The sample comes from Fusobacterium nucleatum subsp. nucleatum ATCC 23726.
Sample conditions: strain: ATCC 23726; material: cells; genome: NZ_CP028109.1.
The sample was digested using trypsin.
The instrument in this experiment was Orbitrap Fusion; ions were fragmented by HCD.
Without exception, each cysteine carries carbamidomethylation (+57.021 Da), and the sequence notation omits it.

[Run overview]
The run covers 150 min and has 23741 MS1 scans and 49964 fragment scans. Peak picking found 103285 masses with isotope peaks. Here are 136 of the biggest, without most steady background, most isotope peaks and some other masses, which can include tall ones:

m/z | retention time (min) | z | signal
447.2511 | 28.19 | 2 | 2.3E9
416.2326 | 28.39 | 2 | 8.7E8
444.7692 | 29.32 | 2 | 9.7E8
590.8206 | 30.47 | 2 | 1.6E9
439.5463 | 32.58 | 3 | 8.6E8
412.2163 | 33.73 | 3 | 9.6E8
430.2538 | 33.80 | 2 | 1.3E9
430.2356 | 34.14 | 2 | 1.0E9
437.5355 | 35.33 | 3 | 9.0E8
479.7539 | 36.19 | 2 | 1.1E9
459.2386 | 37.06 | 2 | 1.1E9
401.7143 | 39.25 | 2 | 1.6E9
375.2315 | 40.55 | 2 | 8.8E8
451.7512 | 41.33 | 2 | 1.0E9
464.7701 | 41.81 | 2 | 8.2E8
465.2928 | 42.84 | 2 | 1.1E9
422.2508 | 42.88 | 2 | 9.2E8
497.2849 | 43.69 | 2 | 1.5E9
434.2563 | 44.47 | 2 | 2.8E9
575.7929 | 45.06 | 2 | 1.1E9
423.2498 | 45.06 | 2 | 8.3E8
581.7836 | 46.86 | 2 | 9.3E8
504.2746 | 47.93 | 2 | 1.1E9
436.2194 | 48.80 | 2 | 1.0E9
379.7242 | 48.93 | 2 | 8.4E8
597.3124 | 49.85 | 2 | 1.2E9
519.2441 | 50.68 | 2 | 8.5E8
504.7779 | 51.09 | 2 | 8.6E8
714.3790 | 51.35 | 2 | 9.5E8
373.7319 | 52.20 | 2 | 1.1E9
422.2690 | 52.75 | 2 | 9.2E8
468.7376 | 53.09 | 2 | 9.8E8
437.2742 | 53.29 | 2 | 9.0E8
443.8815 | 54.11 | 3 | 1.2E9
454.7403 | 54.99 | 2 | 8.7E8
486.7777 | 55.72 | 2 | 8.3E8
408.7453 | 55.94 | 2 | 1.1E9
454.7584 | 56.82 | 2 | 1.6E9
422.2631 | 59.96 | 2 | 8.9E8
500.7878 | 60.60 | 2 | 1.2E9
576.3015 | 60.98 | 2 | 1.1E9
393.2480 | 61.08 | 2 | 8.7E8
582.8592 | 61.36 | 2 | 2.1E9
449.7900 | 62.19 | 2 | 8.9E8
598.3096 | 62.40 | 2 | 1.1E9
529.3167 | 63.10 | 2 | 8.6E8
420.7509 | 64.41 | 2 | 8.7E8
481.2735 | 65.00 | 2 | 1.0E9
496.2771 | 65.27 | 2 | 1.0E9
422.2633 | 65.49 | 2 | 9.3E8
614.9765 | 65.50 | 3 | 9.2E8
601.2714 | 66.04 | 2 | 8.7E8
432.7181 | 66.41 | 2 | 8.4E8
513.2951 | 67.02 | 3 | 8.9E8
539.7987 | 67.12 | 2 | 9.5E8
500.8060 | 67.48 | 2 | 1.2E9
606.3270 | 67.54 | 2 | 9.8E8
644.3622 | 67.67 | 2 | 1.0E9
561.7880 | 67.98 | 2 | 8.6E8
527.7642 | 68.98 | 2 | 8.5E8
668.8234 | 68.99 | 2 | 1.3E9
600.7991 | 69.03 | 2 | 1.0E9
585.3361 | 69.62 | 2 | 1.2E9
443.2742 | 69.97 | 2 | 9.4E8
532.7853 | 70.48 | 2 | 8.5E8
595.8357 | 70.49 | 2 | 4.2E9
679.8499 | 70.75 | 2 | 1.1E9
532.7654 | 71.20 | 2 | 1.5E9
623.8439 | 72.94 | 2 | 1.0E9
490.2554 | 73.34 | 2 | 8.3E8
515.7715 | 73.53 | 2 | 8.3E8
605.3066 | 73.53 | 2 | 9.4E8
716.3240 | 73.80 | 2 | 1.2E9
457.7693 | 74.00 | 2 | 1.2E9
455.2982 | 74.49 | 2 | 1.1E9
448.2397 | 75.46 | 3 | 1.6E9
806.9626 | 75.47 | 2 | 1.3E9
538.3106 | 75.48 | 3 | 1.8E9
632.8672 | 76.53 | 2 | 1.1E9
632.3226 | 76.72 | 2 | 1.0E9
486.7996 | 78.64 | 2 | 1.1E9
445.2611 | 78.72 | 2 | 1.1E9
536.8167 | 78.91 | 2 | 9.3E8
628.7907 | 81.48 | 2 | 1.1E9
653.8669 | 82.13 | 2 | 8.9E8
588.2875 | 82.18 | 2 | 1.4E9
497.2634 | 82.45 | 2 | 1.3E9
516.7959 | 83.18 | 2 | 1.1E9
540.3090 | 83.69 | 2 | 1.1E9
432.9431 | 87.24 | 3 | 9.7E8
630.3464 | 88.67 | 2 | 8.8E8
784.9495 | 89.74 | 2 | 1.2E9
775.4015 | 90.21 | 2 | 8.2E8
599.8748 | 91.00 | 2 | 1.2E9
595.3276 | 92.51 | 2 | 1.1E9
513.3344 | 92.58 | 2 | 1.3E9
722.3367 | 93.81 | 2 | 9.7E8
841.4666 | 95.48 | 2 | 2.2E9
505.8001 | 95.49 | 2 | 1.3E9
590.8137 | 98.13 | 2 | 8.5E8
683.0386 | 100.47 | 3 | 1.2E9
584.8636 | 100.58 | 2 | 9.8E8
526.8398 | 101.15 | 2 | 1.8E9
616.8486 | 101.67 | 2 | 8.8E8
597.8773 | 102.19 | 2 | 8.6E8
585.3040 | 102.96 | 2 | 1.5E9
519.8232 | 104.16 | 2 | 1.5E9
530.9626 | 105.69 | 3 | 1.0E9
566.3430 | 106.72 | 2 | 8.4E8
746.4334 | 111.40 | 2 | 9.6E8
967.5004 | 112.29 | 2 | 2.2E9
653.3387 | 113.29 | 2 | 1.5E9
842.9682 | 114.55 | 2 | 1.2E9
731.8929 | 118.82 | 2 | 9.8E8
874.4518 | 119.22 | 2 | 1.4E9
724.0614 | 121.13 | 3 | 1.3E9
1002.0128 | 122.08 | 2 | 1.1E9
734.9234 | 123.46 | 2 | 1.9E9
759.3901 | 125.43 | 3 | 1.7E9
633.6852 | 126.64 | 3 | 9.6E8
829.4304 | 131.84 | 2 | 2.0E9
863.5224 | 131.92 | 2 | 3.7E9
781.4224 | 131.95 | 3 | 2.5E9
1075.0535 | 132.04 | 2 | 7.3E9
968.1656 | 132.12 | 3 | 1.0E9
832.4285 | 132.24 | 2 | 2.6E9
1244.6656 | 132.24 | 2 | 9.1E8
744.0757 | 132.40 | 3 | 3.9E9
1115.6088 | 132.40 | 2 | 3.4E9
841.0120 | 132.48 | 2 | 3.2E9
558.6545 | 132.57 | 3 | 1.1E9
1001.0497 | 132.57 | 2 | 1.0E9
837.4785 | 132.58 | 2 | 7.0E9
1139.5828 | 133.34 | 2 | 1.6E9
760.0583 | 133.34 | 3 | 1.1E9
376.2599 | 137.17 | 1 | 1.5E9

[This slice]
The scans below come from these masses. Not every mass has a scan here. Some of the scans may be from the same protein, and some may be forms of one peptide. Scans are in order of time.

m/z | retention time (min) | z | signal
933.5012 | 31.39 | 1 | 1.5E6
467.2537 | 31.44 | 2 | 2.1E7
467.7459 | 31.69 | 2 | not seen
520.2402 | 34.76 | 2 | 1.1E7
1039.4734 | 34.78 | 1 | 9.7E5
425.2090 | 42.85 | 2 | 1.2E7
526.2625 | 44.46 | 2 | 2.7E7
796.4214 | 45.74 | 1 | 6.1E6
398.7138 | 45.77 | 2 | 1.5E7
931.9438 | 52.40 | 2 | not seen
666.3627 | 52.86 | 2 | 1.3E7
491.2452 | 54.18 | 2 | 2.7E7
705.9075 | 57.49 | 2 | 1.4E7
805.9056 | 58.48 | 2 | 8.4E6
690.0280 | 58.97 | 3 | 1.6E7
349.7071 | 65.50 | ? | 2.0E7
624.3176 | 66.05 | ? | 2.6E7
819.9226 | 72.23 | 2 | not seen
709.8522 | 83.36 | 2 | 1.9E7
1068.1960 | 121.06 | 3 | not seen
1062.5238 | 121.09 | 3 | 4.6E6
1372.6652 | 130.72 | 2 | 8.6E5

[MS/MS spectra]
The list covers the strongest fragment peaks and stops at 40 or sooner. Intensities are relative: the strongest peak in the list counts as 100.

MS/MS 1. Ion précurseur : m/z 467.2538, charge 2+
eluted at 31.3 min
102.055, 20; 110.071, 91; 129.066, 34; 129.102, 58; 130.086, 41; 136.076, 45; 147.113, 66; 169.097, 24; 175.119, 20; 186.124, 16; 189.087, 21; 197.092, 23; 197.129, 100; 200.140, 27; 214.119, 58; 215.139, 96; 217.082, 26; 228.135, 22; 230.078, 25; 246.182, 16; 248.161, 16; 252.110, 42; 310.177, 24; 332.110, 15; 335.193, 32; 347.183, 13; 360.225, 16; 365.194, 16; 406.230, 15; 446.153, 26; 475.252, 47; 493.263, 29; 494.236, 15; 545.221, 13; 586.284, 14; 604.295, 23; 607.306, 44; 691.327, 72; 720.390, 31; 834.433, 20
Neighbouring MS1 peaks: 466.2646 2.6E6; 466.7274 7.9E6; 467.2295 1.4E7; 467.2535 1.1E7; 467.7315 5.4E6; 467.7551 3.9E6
Peptide call: VNINSASTK [very strong, 99%]
Source protein: Autotransporter beta-domain protein (HMPREF0397_1159, D5RD74)
Ions assigned: y1-H2O at 129.102; y1-NH3 at 130.086; y1 at 147.113; a2 at 186.124; b2-NH3 at 197.092; b2 at 214.119; y2 at 248.161; b3-NH3 at 310.177; y3 at 335.193; y4 at 406.230; y5-H2O at 475.252; y5 at 493.263; y6 at 607.306; y7 at 720.390; y8 at 834.433

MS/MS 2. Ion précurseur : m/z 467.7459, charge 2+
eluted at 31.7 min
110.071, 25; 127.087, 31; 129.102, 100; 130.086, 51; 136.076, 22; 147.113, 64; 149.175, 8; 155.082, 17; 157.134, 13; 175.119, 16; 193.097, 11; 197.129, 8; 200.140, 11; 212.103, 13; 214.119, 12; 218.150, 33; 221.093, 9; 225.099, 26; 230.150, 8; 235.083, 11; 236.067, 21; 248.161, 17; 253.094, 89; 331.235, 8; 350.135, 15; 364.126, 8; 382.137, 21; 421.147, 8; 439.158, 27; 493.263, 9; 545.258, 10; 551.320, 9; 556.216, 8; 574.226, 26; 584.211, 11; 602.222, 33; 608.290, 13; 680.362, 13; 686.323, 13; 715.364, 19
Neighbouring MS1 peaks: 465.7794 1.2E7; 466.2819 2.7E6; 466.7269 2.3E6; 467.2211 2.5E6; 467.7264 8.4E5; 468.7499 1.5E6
Compared with scan 1, this peptide measures about 0.98 Da heavier. Recurring here: scan 1's b2, y1, y2 and y5. Moved by the same mass: that scan's y6 to 608.290.
Peptide call: VNIN[+0.9840]SASTK [very strong, 99%]
Source protein: Autotransporter beta-domain protein (HMPREF0397_1159, D5RD74)
Ions assigned: y1-H2O at 129.102; y1-NH3 at 130.086; y1 at 147.113; b2 at 214.119; y2-H2O at 230.150; y2 at 248.161; y5 at 493.263; y6 at 608.290

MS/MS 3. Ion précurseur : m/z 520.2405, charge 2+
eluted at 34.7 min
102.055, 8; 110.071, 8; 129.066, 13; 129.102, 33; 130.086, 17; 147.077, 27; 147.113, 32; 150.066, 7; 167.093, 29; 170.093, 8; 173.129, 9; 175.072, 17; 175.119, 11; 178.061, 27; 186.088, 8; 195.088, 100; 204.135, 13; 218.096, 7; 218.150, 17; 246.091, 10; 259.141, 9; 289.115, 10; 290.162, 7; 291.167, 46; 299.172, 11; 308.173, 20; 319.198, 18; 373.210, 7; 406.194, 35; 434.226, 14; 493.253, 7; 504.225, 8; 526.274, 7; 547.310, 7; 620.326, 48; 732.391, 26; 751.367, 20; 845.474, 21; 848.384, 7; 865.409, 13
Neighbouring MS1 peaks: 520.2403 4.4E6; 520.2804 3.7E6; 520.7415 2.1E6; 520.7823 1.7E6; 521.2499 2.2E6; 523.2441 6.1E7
Peptide call: SSNMTLDSGK [very strong, 99%]
Source protein: Autotransporter beta-domain protein (HMPREF0397_1159, D5RD74)
Ions assigned: y1-H2O at 129.102; y1-NH3 at 130.086; a2 at 147.077; y1 at 147.113; b2 at 175.072; y2 at 204.135; b3 at 289.115; y3 at 291.167; y4 at 406.194; y6 at 620.326; y7 at 751.367; y8-NH3 at 848.384; y8 at 865.409

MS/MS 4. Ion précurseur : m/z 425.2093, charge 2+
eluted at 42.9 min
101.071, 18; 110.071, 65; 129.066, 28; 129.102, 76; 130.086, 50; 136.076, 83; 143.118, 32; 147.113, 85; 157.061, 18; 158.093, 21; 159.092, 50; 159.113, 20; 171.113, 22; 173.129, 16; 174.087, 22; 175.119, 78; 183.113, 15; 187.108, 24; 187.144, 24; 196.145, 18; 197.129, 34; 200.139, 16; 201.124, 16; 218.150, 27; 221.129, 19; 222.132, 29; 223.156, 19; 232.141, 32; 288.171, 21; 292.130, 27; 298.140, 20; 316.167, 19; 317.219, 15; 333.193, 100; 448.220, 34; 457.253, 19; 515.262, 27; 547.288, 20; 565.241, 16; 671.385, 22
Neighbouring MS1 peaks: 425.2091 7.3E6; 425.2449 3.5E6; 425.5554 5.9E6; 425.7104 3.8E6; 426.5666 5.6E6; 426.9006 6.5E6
Peptide call: NSTVDWK [very strong, 98%]
Source protein: Autotransporter beta-domain protein (HMPREF0397_1159, D5RD74)
Ions assigned: y1-H2O at 129.102; y1-NH3 at 130.086; y1 at 147.113; imm W at 159.092; a2 at 174.087; y2-NH3 at 316.167; y2 at 333.193; y3 at 448.220; y4 at 547.288

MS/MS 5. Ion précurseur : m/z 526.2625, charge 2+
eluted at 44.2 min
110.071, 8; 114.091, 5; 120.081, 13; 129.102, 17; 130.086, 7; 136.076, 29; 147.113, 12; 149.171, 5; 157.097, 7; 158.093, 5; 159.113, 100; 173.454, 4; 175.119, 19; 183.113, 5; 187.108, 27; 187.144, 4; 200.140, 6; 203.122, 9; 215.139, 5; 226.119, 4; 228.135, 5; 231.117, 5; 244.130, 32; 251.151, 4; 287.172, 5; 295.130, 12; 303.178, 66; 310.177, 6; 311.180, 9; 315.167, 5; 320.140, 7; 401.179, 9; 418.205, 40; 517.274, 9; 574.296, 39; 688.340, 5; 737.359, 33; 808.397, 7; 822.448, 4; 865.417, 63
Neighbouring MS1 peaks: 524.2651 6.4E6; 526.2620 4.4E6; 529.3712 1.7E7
Peptide call: SVGAYGVN[+0.9840]GAR [very strong, 99%]
Source protein: Autotransporter beta-domain protein (HMPREF0397_1159, D5RD74)
Ions assigned: VG-CO internal at 129.102; imm Y at 136.076; VG internal at 157.097; y1-NH3 at 158.093; a2 at 159.113; y1 at 175.119; b2 at 187.108; b3-H2O at 226.119; VGA internal at 228.135; b3 at 244.130; a4 at 287.172; y3 at 303.178; b4 at 315.167; y4-NH3 at 401.179; y4 at 418.205; y5 at 517.274; y6 at 574.296; y7 at 737.359; y8 at 808.397; y9 at 865.417

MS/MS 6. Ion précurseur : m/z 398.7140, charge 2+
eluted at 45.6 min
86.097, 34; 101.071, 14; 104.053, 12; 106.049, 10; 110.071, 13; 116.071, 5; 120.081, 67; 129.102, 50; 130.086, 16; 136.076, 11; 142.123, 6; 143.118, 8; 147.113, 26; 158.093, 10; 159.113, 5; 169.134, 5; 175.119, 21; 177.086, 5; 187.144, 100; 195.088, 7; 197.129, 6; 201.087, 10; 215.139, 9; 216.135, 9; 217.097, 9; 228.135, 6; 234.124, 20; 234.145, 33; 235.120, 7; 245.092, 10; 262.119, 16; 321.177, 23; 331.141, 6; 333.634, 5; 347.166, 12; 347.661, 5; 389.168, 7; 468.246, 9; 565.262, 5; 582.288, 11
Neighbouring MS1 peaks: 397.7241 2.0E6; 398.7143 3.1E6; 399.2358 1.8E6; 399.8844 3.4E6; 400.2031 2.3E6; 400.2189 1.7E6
Peptide call: TLNFSSK [very strong, 99%]
Source protein: Autotransporter beta-domain protein (HMPREF0397_1159, D5RD74)
Ions assigned: imm L/I at 86.097; imm F at 120.081; y1-H2O at 129.102; y1-NH3 at 130.086; y1 at 147.113; a2 at 187.144; b2-H2O at 197.129; b2 at 215.139; y2-H2O at 216.135; LN internal at 228.135; NF-CO internal at 234.124; y2 at 234.145; NF internal at 262.119; y3 at 321.177; y4 at 468.246; y5-NH3 at 565.262; y5 at 582.288

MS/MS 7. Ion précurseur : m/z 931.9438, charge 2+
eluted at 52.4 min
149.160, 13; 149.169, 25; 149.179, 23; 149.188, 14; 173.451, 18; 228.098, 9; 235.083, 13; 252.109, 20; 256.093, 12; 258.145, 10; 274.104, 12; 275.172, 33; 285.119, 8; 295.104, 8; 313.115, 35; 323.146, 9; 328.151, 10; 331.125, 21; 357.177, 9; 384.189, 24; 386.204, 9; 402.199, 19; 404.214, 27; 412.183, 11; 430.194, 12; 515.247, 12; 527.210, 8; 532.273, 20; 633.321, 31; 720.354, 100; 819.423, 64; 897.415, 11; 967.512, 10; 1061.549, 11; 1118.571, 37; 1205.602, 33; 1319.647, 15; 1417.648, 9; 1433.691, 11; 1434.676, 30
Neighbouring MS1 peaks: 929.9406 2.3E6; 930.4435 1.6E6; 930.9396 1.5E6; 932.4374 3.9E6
Peptide call: DGTGVNNSGEIVSTQEGAK [very strong, 99%]
Source protein: Autotransporter beta-domain protein (HMPREF0397_1159, D5RD74)
Ions assigned: b3-H2O at 256.093; y3-NH3 at 258.145; b3 at 274.104; y3 at 275.172; b4-H2O at 313.115; b4 at 331.125; y4-H2O at 386.204; a5 at 402.199; y4 at 404.214; b5-H2O at 412.183; b5 at 430.194; y5-NH3 at 515.247; b6-NH3 at 527.210; y5 at 532.273; y6 at 633.321; y7 at 720.354; y8 at 819.423; y10 at 1061.549; y11 at 1118.571; y12 at 1205.602; y13 at 1319.647; y14 at 1433.691

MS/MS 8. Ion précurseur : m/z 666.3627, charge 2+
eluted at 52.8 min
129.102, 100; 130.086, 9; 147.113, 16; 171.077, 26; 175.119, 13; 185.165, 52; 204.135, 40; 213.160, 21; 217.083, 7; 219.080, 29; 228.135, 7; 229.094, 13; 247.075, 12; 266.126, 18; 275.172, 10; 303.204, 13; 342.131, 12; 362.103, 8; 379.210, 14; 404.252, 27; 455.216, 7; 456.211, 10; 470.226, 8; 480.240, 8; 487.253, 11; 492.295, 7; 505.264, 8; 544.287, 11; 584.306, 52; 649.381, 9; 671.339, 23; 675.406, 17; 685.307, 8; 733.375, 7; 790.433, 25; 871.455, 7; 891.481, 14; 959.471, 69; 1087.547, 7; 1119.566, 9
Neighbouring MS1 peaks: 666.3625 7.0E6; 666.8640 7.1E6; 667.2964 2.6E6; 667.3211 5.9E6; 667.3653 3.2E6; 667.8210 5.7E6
Peptide call: VLNNTN[+0.9840]GTITVGK [very strong, 99%]
Source protein: Autotransporter beta-domain protein (HMPREF0397_1159, D5RD74)
Ions assigned: y1-H2O at 129.102; y1-NH3 at 130.086; y1 at 147.113; a2 at 185.165; y2 at 204.135; b2 at 213.160; y3 at 303.204; y4 at 404.252; y7 at 675.406; y8 at 790.433; y9 at 891.481; y11 at 1119.566

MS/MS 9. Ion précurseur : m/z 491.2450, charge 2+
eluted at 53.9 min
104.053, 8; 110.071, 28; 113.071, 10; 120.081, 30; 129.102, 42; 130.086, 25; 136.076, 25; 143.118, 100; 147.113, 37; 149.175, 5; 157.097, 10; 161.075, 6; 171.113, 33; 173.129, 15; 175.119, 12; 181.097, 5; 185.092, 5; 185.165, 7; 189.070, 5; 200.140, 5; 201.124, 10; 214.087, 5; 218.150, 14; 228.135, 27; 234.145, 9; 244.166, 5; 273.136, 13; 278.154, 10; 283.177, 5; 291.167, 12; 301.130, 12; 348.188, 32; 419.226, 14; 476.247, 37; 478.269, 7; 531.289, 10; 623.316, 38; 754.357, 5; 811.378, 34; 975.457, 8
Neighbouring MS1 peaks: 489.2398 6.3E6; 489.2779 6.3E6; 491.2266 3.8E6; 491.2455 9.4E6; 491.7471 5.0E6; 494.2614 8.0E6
Peptide call: AVGMFGAGGSK [very strong, 99%]
Source protein: Autotransporter beta-domain protein (HMPREF0397_1159, D5RD74)
Ions assigned: imm M at 104.053; imm F at 120.081; y1-H2O at 129.102; y1-NH3 at 130.086; a2 at 143.118; y1 at 147.113; VG internal at 157.097; GM-CO internal at 161.075; b2 at 171.113; GM internal at 189.070; a3 at 200.140; b3 at 228.135; y2 at 234.145; y3 at 291.167; y4 at 348.188; y5 at 419.226; y6 at 476.247; y7 at 623.316; y8 at 754.357; y9 at 811.378

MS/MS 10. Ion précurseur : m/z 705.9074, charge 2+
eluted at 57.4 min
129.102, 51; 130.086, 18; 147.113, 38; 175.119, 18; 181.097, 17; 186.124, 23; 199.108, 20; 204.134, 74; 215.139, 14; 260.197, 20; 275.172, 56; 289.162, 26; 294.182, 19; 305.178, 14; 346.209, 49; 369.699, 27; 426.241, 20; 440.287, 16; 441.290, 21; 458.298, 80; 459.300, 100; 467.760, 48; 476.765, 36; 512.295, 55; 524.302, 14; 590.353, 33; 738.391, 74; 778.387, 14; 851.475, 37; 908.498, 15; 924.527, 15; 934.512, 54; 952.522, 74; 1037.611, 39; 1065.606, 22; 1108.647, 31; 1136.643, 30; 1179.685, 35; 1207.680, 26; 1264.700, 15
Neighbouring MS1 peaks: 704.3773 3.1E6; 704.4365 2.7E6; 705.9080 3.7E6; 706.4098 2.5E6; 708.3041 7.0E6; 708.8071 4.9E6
Peptide call: RAVANPELTIAAGK [very strong, 99%]
Source protein: Autotransporter beta-domain protein (HMPREF0397_1159, D5RD74)
Ions assigned: y1-H2O at 129.102; y1-NH3 at 130.086; y1 at 147.113; y2-H2O at 186.124; y2 at 204.134; LT internal at 215.139; y3 at 275.172; y4 at 346.209; b7^2+ at 369.699; b8^2+ at 426.241; b9-H2O^2+ at 467.760; b9^2+ at 476.765; b5 at 512.295; b10-H2O^2+ at 524.302; b7 at 738.391; b8 at 851.475; a9 at 924.527; b9-H2O at 934.512; b9 at 952.522; a10 at 1037.611; b10 at 1065.606; a11 at 1108.647; b11 at 1136.643; a12 at 1179.685; b12 at 1207.680; b13 at 1264.700

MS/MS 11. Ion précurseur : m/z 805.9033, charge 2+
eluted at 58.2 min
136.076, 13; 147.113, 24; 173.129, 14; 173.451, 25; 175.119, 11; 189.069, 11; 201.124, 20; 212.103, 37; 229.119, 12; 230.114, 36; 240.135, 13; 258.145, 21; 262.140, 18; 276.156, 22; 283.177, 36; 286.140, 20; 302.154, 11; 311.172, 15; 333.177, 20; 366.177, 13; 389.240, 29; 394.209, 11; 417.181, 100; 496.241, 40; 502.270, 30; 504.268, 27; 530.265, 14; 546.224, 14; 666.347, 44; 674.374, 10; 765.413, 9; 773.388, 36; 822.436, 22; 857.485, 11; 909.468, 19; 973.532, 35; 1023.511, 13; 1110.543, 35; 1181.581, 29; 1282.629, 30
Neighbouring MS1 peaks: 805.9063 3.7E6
Peptide call: AGTVTASNSGVGLYADK [very strong, 99%]
Source protein: Autotransporter beta-domain protein (HMPREF0397_1159, D5RD74)
Ions assigned: imm Y at 136.076; y1 at 147.113; TV-CO internal at 173.129; TV internal at 201.124; b3-H2O at 212.103; b3 at 230.114; GTV-H2O internal at 240.135; GTV internal at 258.145; y2 at 262.140; b4-H2O at 311.172; y3 at 333.177; y4 at 496.241; y6 at 666.347; y7 at 765.413; y8 at 822.436; y9 at 909.468; y10 at 1023.511; y11 at 1110.543; y12 at 1181.581; y13 at 1282.629

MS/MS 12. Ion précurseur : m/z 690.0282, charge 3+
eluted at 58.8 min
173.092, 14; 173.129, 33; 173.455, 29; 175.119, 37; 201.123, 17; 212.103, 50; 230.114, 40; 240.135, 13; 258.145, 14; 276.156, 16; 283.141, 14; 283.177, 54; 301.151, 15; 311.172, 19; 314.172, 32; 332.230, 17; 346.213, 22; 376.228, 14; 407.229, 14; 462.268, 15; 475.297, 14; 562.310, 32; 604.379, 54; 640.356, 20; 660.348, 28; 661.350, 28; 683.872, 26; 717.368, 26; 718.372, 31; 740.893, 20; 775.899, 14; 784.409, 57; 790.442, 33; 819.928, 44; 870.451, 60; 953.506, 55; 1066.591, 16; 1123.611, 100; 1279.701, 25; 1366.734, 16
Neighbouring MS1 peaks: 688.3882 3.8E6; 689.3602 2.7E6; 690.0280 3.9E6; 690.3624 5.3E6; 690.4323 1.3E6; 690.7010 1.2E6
Compared with scan 11, the neutral mass is about 457.27 Da heavier. Recurring here: scan 11's b3. Shifted by that mass: that scan's y1 to 604.379 (y5 here), y3 to 790.442 (y7 here), y4 to 953.506 (y8 here), y6 to 1123.611 (y10 here), y8 to 1279.701 (y12 here).
Peptide call: AGTVTASNSGVGLYADK[+14.0157]STVR [strong, 90%]
Source protein: Autotransporter beta-domain protein (HMPREF0397_1159, D5RD74)
Ions assigned: TA internal at 173.092; TV-CO internal at 173.129; y1 at 175.119; TV internal at 201.123; b3-H2O at 212.103; b3 at 230.114; DK[+14.0157] internal at 258.145; SGVG internal at 301.151; b4-H2O at 311.172; y4 at 462.268; y10^2+ at 562.310; y5 at 604.379; y12^2+ at 640.356; y13^2+ at 683.872; y14^2+ at 740.893; y15-NH3^2+ at 775.899; y15^2+ at 784.409; y7 at 790.442; y16^2+ at 819.928; y17^2+ at 870.451; y8 at 953.506; y9 at 1066.591; y10 at 1123.611; y12 at 1279.701; y13 at 1366.734

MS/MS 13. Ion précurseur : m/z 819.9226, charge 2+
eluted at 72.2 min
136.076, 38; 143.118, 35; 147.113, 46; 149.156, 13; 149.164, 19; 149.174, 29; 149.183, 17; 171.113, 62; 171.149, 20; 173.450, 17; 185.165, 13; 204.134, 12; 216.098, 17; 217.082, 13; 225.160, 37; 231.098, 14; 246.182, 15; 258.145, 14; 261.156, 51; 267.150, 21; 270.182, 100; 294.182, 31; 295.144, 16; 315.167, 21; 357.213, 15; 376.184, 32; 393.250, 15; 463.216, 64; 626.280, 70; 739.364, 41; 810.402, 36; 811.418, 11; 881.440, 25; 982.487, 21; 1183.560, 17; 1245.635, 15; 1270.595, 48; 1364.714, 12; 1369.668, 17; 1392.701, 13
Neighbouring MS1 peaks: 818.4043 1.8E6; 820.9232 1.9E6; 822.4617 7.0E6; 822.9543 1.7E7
Peptide call: GLVVSSNTAALYSN[+0.9840]GGK [very strong, 99%]
Source protein: Autotransporter beta-domain protein (HMPREF0397_1159, D5RD74)
Ions assigned: imm Y at 136.076; a2 at 143.118; y1 at 147.113; b2 at 171.113; y2 at 204.134; NT internal at 216.098; y3 at 261.156; b3 at 270.182; TAAL internal at 357.213; y4 at 376.184; y5 at 463.216; y6 at 626.280; y7 at 739.364; y8 at 810.402; y9 at 881.440; y10 at 982.487; y12 at 1183.560; y13 at 1270.595; y14 at 1369.668

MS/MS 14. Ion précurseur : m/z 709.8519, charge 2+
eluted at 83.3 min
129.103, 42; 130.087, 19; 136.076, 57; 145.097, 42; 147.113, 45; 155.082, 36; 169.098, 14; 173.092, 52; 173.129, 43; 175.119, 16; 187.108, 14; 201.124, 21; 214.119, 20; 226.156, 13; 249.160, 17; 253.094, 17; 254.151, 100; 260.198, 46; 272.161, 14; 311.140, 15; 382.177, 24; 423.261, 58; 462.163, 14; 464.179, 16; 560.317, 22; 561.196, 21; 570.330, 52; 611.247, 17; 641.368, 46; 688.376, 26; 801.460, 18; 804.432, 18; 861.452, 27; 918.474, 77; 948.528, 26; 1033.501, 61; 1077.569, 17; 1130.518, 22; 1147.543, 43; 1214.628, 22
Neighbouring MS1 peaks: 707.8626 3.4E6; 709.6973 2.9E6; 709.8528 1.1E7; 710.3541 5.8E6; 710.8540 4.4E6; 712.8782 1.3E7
Peptide call: ATVNN[+0.9840]GGYAFYLK [very strong, 99%]
Source protein: Autotransporter beta-domain protein (HMPREF0397_1159, D5RD74)
Ions assigned: y1-H2O at 129.103; y1-NH3 at 130.087; imm Y at 136.076; a2 at 145.097; y1 at 147.113; b2-H2O at 155.082; b2 at 173.092; TV-CO internal at 173.129; TV internal at 201.124; VN internal at 214.119; b3-H2O at 254.151; y2 at 260.198; b3 at 272.161; FY internal at 311.140; YAF internal at 382.177; y3 at 423.261; y4 at 570.330; y5 at 641.368; y6 at 804.432; y7 at 861.452; y8 at 918.474; y9 at 1033.501; y10-NH3 at 1130.518; y10 at 1147.543

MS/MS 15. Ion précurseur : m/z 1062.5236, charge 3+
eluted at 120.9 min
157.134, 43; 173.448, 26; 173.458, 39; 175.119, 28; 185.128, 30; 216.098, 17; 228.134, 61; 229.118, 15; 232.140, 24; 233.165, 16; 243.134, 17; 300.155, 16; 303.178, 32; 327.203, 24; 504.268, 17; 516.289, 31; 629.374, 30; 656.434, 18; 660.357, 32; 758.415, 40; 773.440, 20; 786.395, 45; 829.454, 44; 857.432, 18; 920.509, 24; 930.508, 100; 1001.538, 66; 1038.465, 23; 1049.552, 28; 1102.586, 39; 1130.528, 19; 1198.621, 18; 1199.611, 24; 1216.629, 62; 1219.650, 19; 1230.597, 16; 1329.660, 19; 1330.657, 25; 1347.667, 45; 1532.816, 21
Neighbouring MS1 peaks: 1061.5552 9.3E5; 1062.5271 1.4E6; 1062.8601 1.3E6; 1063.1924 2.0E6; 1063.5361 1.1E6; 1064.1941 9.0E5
Peptide call: INVTGANSTGVYNTGEFLMNTATAEINVAGR [strong, 90%]
Source protein: Autotransporter beta-domain protein (HMPREF0397_1159, D5RD74)
Ions assigned: y1 at 175.119; NT internal at 216.098; b2 at 228.134; y2 at 232.140; EI internal at 243.134; y3 at 303.178; b3 at 327.203; y5 at 516.289; y6 at 629.374; y7 at 758.415; y8 at 829.454; y9 at 930.508; y10 at 1001.538; y11 at 1102.586; y12-H2O at 1198.621; y12-NH3 at 1199.611; y12 at 1216.629; y13-H2O at 1329.660; y13-H2O iso1 at 1330.657; y13 at 1347.667

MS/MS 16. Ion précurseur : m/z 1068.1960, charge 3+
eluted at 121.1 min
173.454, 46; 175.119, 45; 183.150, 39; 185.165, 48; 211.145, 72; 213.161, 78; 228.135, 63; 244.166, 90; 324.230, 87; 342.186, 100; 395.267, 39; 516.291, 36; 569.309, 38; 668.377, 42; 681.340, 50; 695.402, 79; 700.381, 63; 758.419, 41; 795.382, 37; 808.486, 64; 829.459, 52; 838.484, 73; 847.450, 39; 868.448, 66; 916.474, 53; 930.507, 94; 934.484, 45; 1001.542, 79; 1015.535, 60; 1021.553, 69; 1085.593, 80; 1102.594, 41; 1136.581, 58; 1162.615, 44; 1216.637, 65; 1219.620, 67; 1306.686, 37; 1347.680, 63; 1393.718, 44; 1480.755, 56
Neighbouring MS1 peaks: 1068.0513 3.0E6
Peptide call: INVTGANSTGVYNTGEFLM[+15.9949]NTATAEINVAGR selected as M+1 [moderate, 80%]
Source protein: Autotransporter beta-domain protein (HMPREF0397_1159, D5RD74), if the peptide is right
Ions assigned: y1 at 175.119; b2 at 228.135; y5 at 516.291; y7 at 758.419; y8 at 829.459; y9 at 930.507; y10 at 1001.542; y11 at 1102.594; y12 at 1216.637

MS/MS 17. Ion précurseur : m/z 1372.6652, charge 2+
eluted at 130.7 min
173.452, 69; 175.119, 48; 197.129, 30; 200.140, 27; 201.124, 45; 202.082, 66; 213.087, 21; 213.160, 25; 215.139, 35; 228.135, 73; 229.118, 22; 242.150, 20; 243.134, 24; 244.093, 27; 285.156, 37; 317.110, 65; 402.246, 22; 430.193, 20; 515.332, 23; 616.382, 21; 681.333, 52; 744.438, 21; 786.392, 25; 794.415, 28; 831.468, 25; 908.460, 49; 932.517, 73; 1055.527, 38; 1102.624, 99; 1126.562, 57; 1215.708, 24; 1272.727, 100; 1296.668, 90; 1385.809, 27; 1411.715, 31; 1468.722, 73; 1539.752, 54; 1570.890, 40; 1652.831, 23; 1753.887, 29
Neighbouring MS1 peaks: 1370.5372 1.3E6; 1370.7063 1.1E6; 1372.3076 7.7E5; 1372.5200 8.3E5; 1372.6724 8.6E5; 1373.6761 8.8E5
Peptide call: NSDITSSGDITLAGN[+0.9840]GIAFNLGGSFTGR selected as M+1 [strong, 90%]
Source protein: Autotransporter beta-domain protein (HMPREF0397_1159, D5RD74)
Ions assigned: y1 at 175.119; IT-H2O internal at 197.129; NL-CO internal at 200.140; DI-CO internal at 201.124; b2 at 202.082; IT internal at 215.139; NL internal at 228.135; DI internal at 229.118; LAG internal at 242.150; AGN[+0.9840] internal at 244.093; NLG internal at 285.156; b3 at 317.110; b4 at 430.193; y7 at 681.333; y8 at 794.415; y9 at 908.460; y10 at 1055.527; y11 at 1126.562; y13 at 1296.668; y15 at 1468.722; y16 at 1539.752; y17 at 1652.831; y18 at 1753.887

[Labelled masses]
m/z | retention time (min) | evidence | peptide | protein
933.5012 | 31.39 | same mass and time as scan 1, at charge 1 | VNINSASTK | Autotransporter beta-domain protein (D5RD74)
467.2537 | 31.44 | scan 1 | VNINSASTK | Autotransporter beta-domain protein (D5RD74)
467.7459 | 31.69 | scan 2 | VNIN[+0.9840]SASTK | Autotransporter beta-domain protein (D5RD74)
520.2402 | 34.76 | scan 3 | SSNMTLDSGK | Autotransporter beta-domain protein (D5RD74)
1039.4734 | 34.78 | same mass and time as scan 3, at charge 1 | SSNMTLDSGK | Autotransporter beta-domain protein (D5RD74)
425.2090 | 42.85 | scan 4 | NSTVDWK | Autotransporter beta-domain protein (D5RD74)
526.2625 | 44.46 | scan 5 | SVGAYGVN[+0.9840]GAR | Autotransporter beta-domain protein (D5RD74)
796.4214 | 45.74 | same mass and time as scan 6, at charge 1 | TLNFSSK | Autotransporter beta-domain protein (D5RD74)
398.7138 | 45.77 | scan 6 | TLNFSSK | Autotransporter beta-domain protein (D5RD74)
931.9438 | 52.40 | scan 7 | DGTGVNNSGEIVSTQEGAK | Autotransporter beta-domain protein (D5RD74)
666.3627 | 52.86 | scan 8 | VLNNTN[+0.9840]GTITVGK | Autotransporter beta-domain protein (D5RD74)
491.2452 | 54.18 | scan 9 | AVGMFGAGGSK | Autotransporter beta-domain protein (D5RD74)
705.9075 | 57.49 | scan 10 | RAVANPELTIAAGK | Autotransporter beta-domain protein (D5RD74)
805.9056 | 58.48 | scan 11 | AGTVTASNSGVGLYADK | Autotransporter beta-domain protein (D5RD74)
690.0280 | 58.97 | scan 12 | AGTVTASNSGVGLYADK[+14.0157]STVR | Autotransporter beta-domain protein (D5RD74)
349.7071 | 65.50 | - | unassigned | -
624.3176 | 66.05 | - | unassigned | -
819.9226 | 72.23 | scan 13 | GLVVSSNTAALYSN[+0.9840]GGK | Autotransporter beta-domain protein (D5RD74)
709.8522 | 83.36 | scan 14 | ATVNN[+0.9840]GGYAFYLK | Autotransporter beta-domain protein (D5RD74)
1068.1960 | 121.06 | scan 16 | INVTGANSTGVYNTGEFLM[+15.9949]NTATAEINVAGR selected as M+1 (uncertain) | Autotransporter beta-domain protein (D5RD74), if the peptide is right
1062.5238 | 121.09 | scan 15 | INVTGANSTGVYNTGEFLMNTATAEINVAGR | Autotransporter beta-domain protein (D5RD74)
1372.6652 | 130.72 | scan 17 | NSDITSSGDITLAGN[+0.9840]GIAFNLGGSFTGR selected as M+1 | Autotransporter beta-domain protein (D5RD74)

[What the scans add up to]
- Scans 1, 2, 3, 4, 5, 6, 7, 8, 9, 10, 11, 12, 13, 14, 15 and 17: 15 peptides of Autotransporter beta-domain protein (HMPREF0397_1159, D5RD74). These scans cover residues 719-749, 769-789, 832-844, 914-922, 960-969, 1040-1063, 1160-1194, 1262-1268, 1287-1300, 1309-1319 and 1363-1398 of its 2336 residues. Scan 16 may belong here too.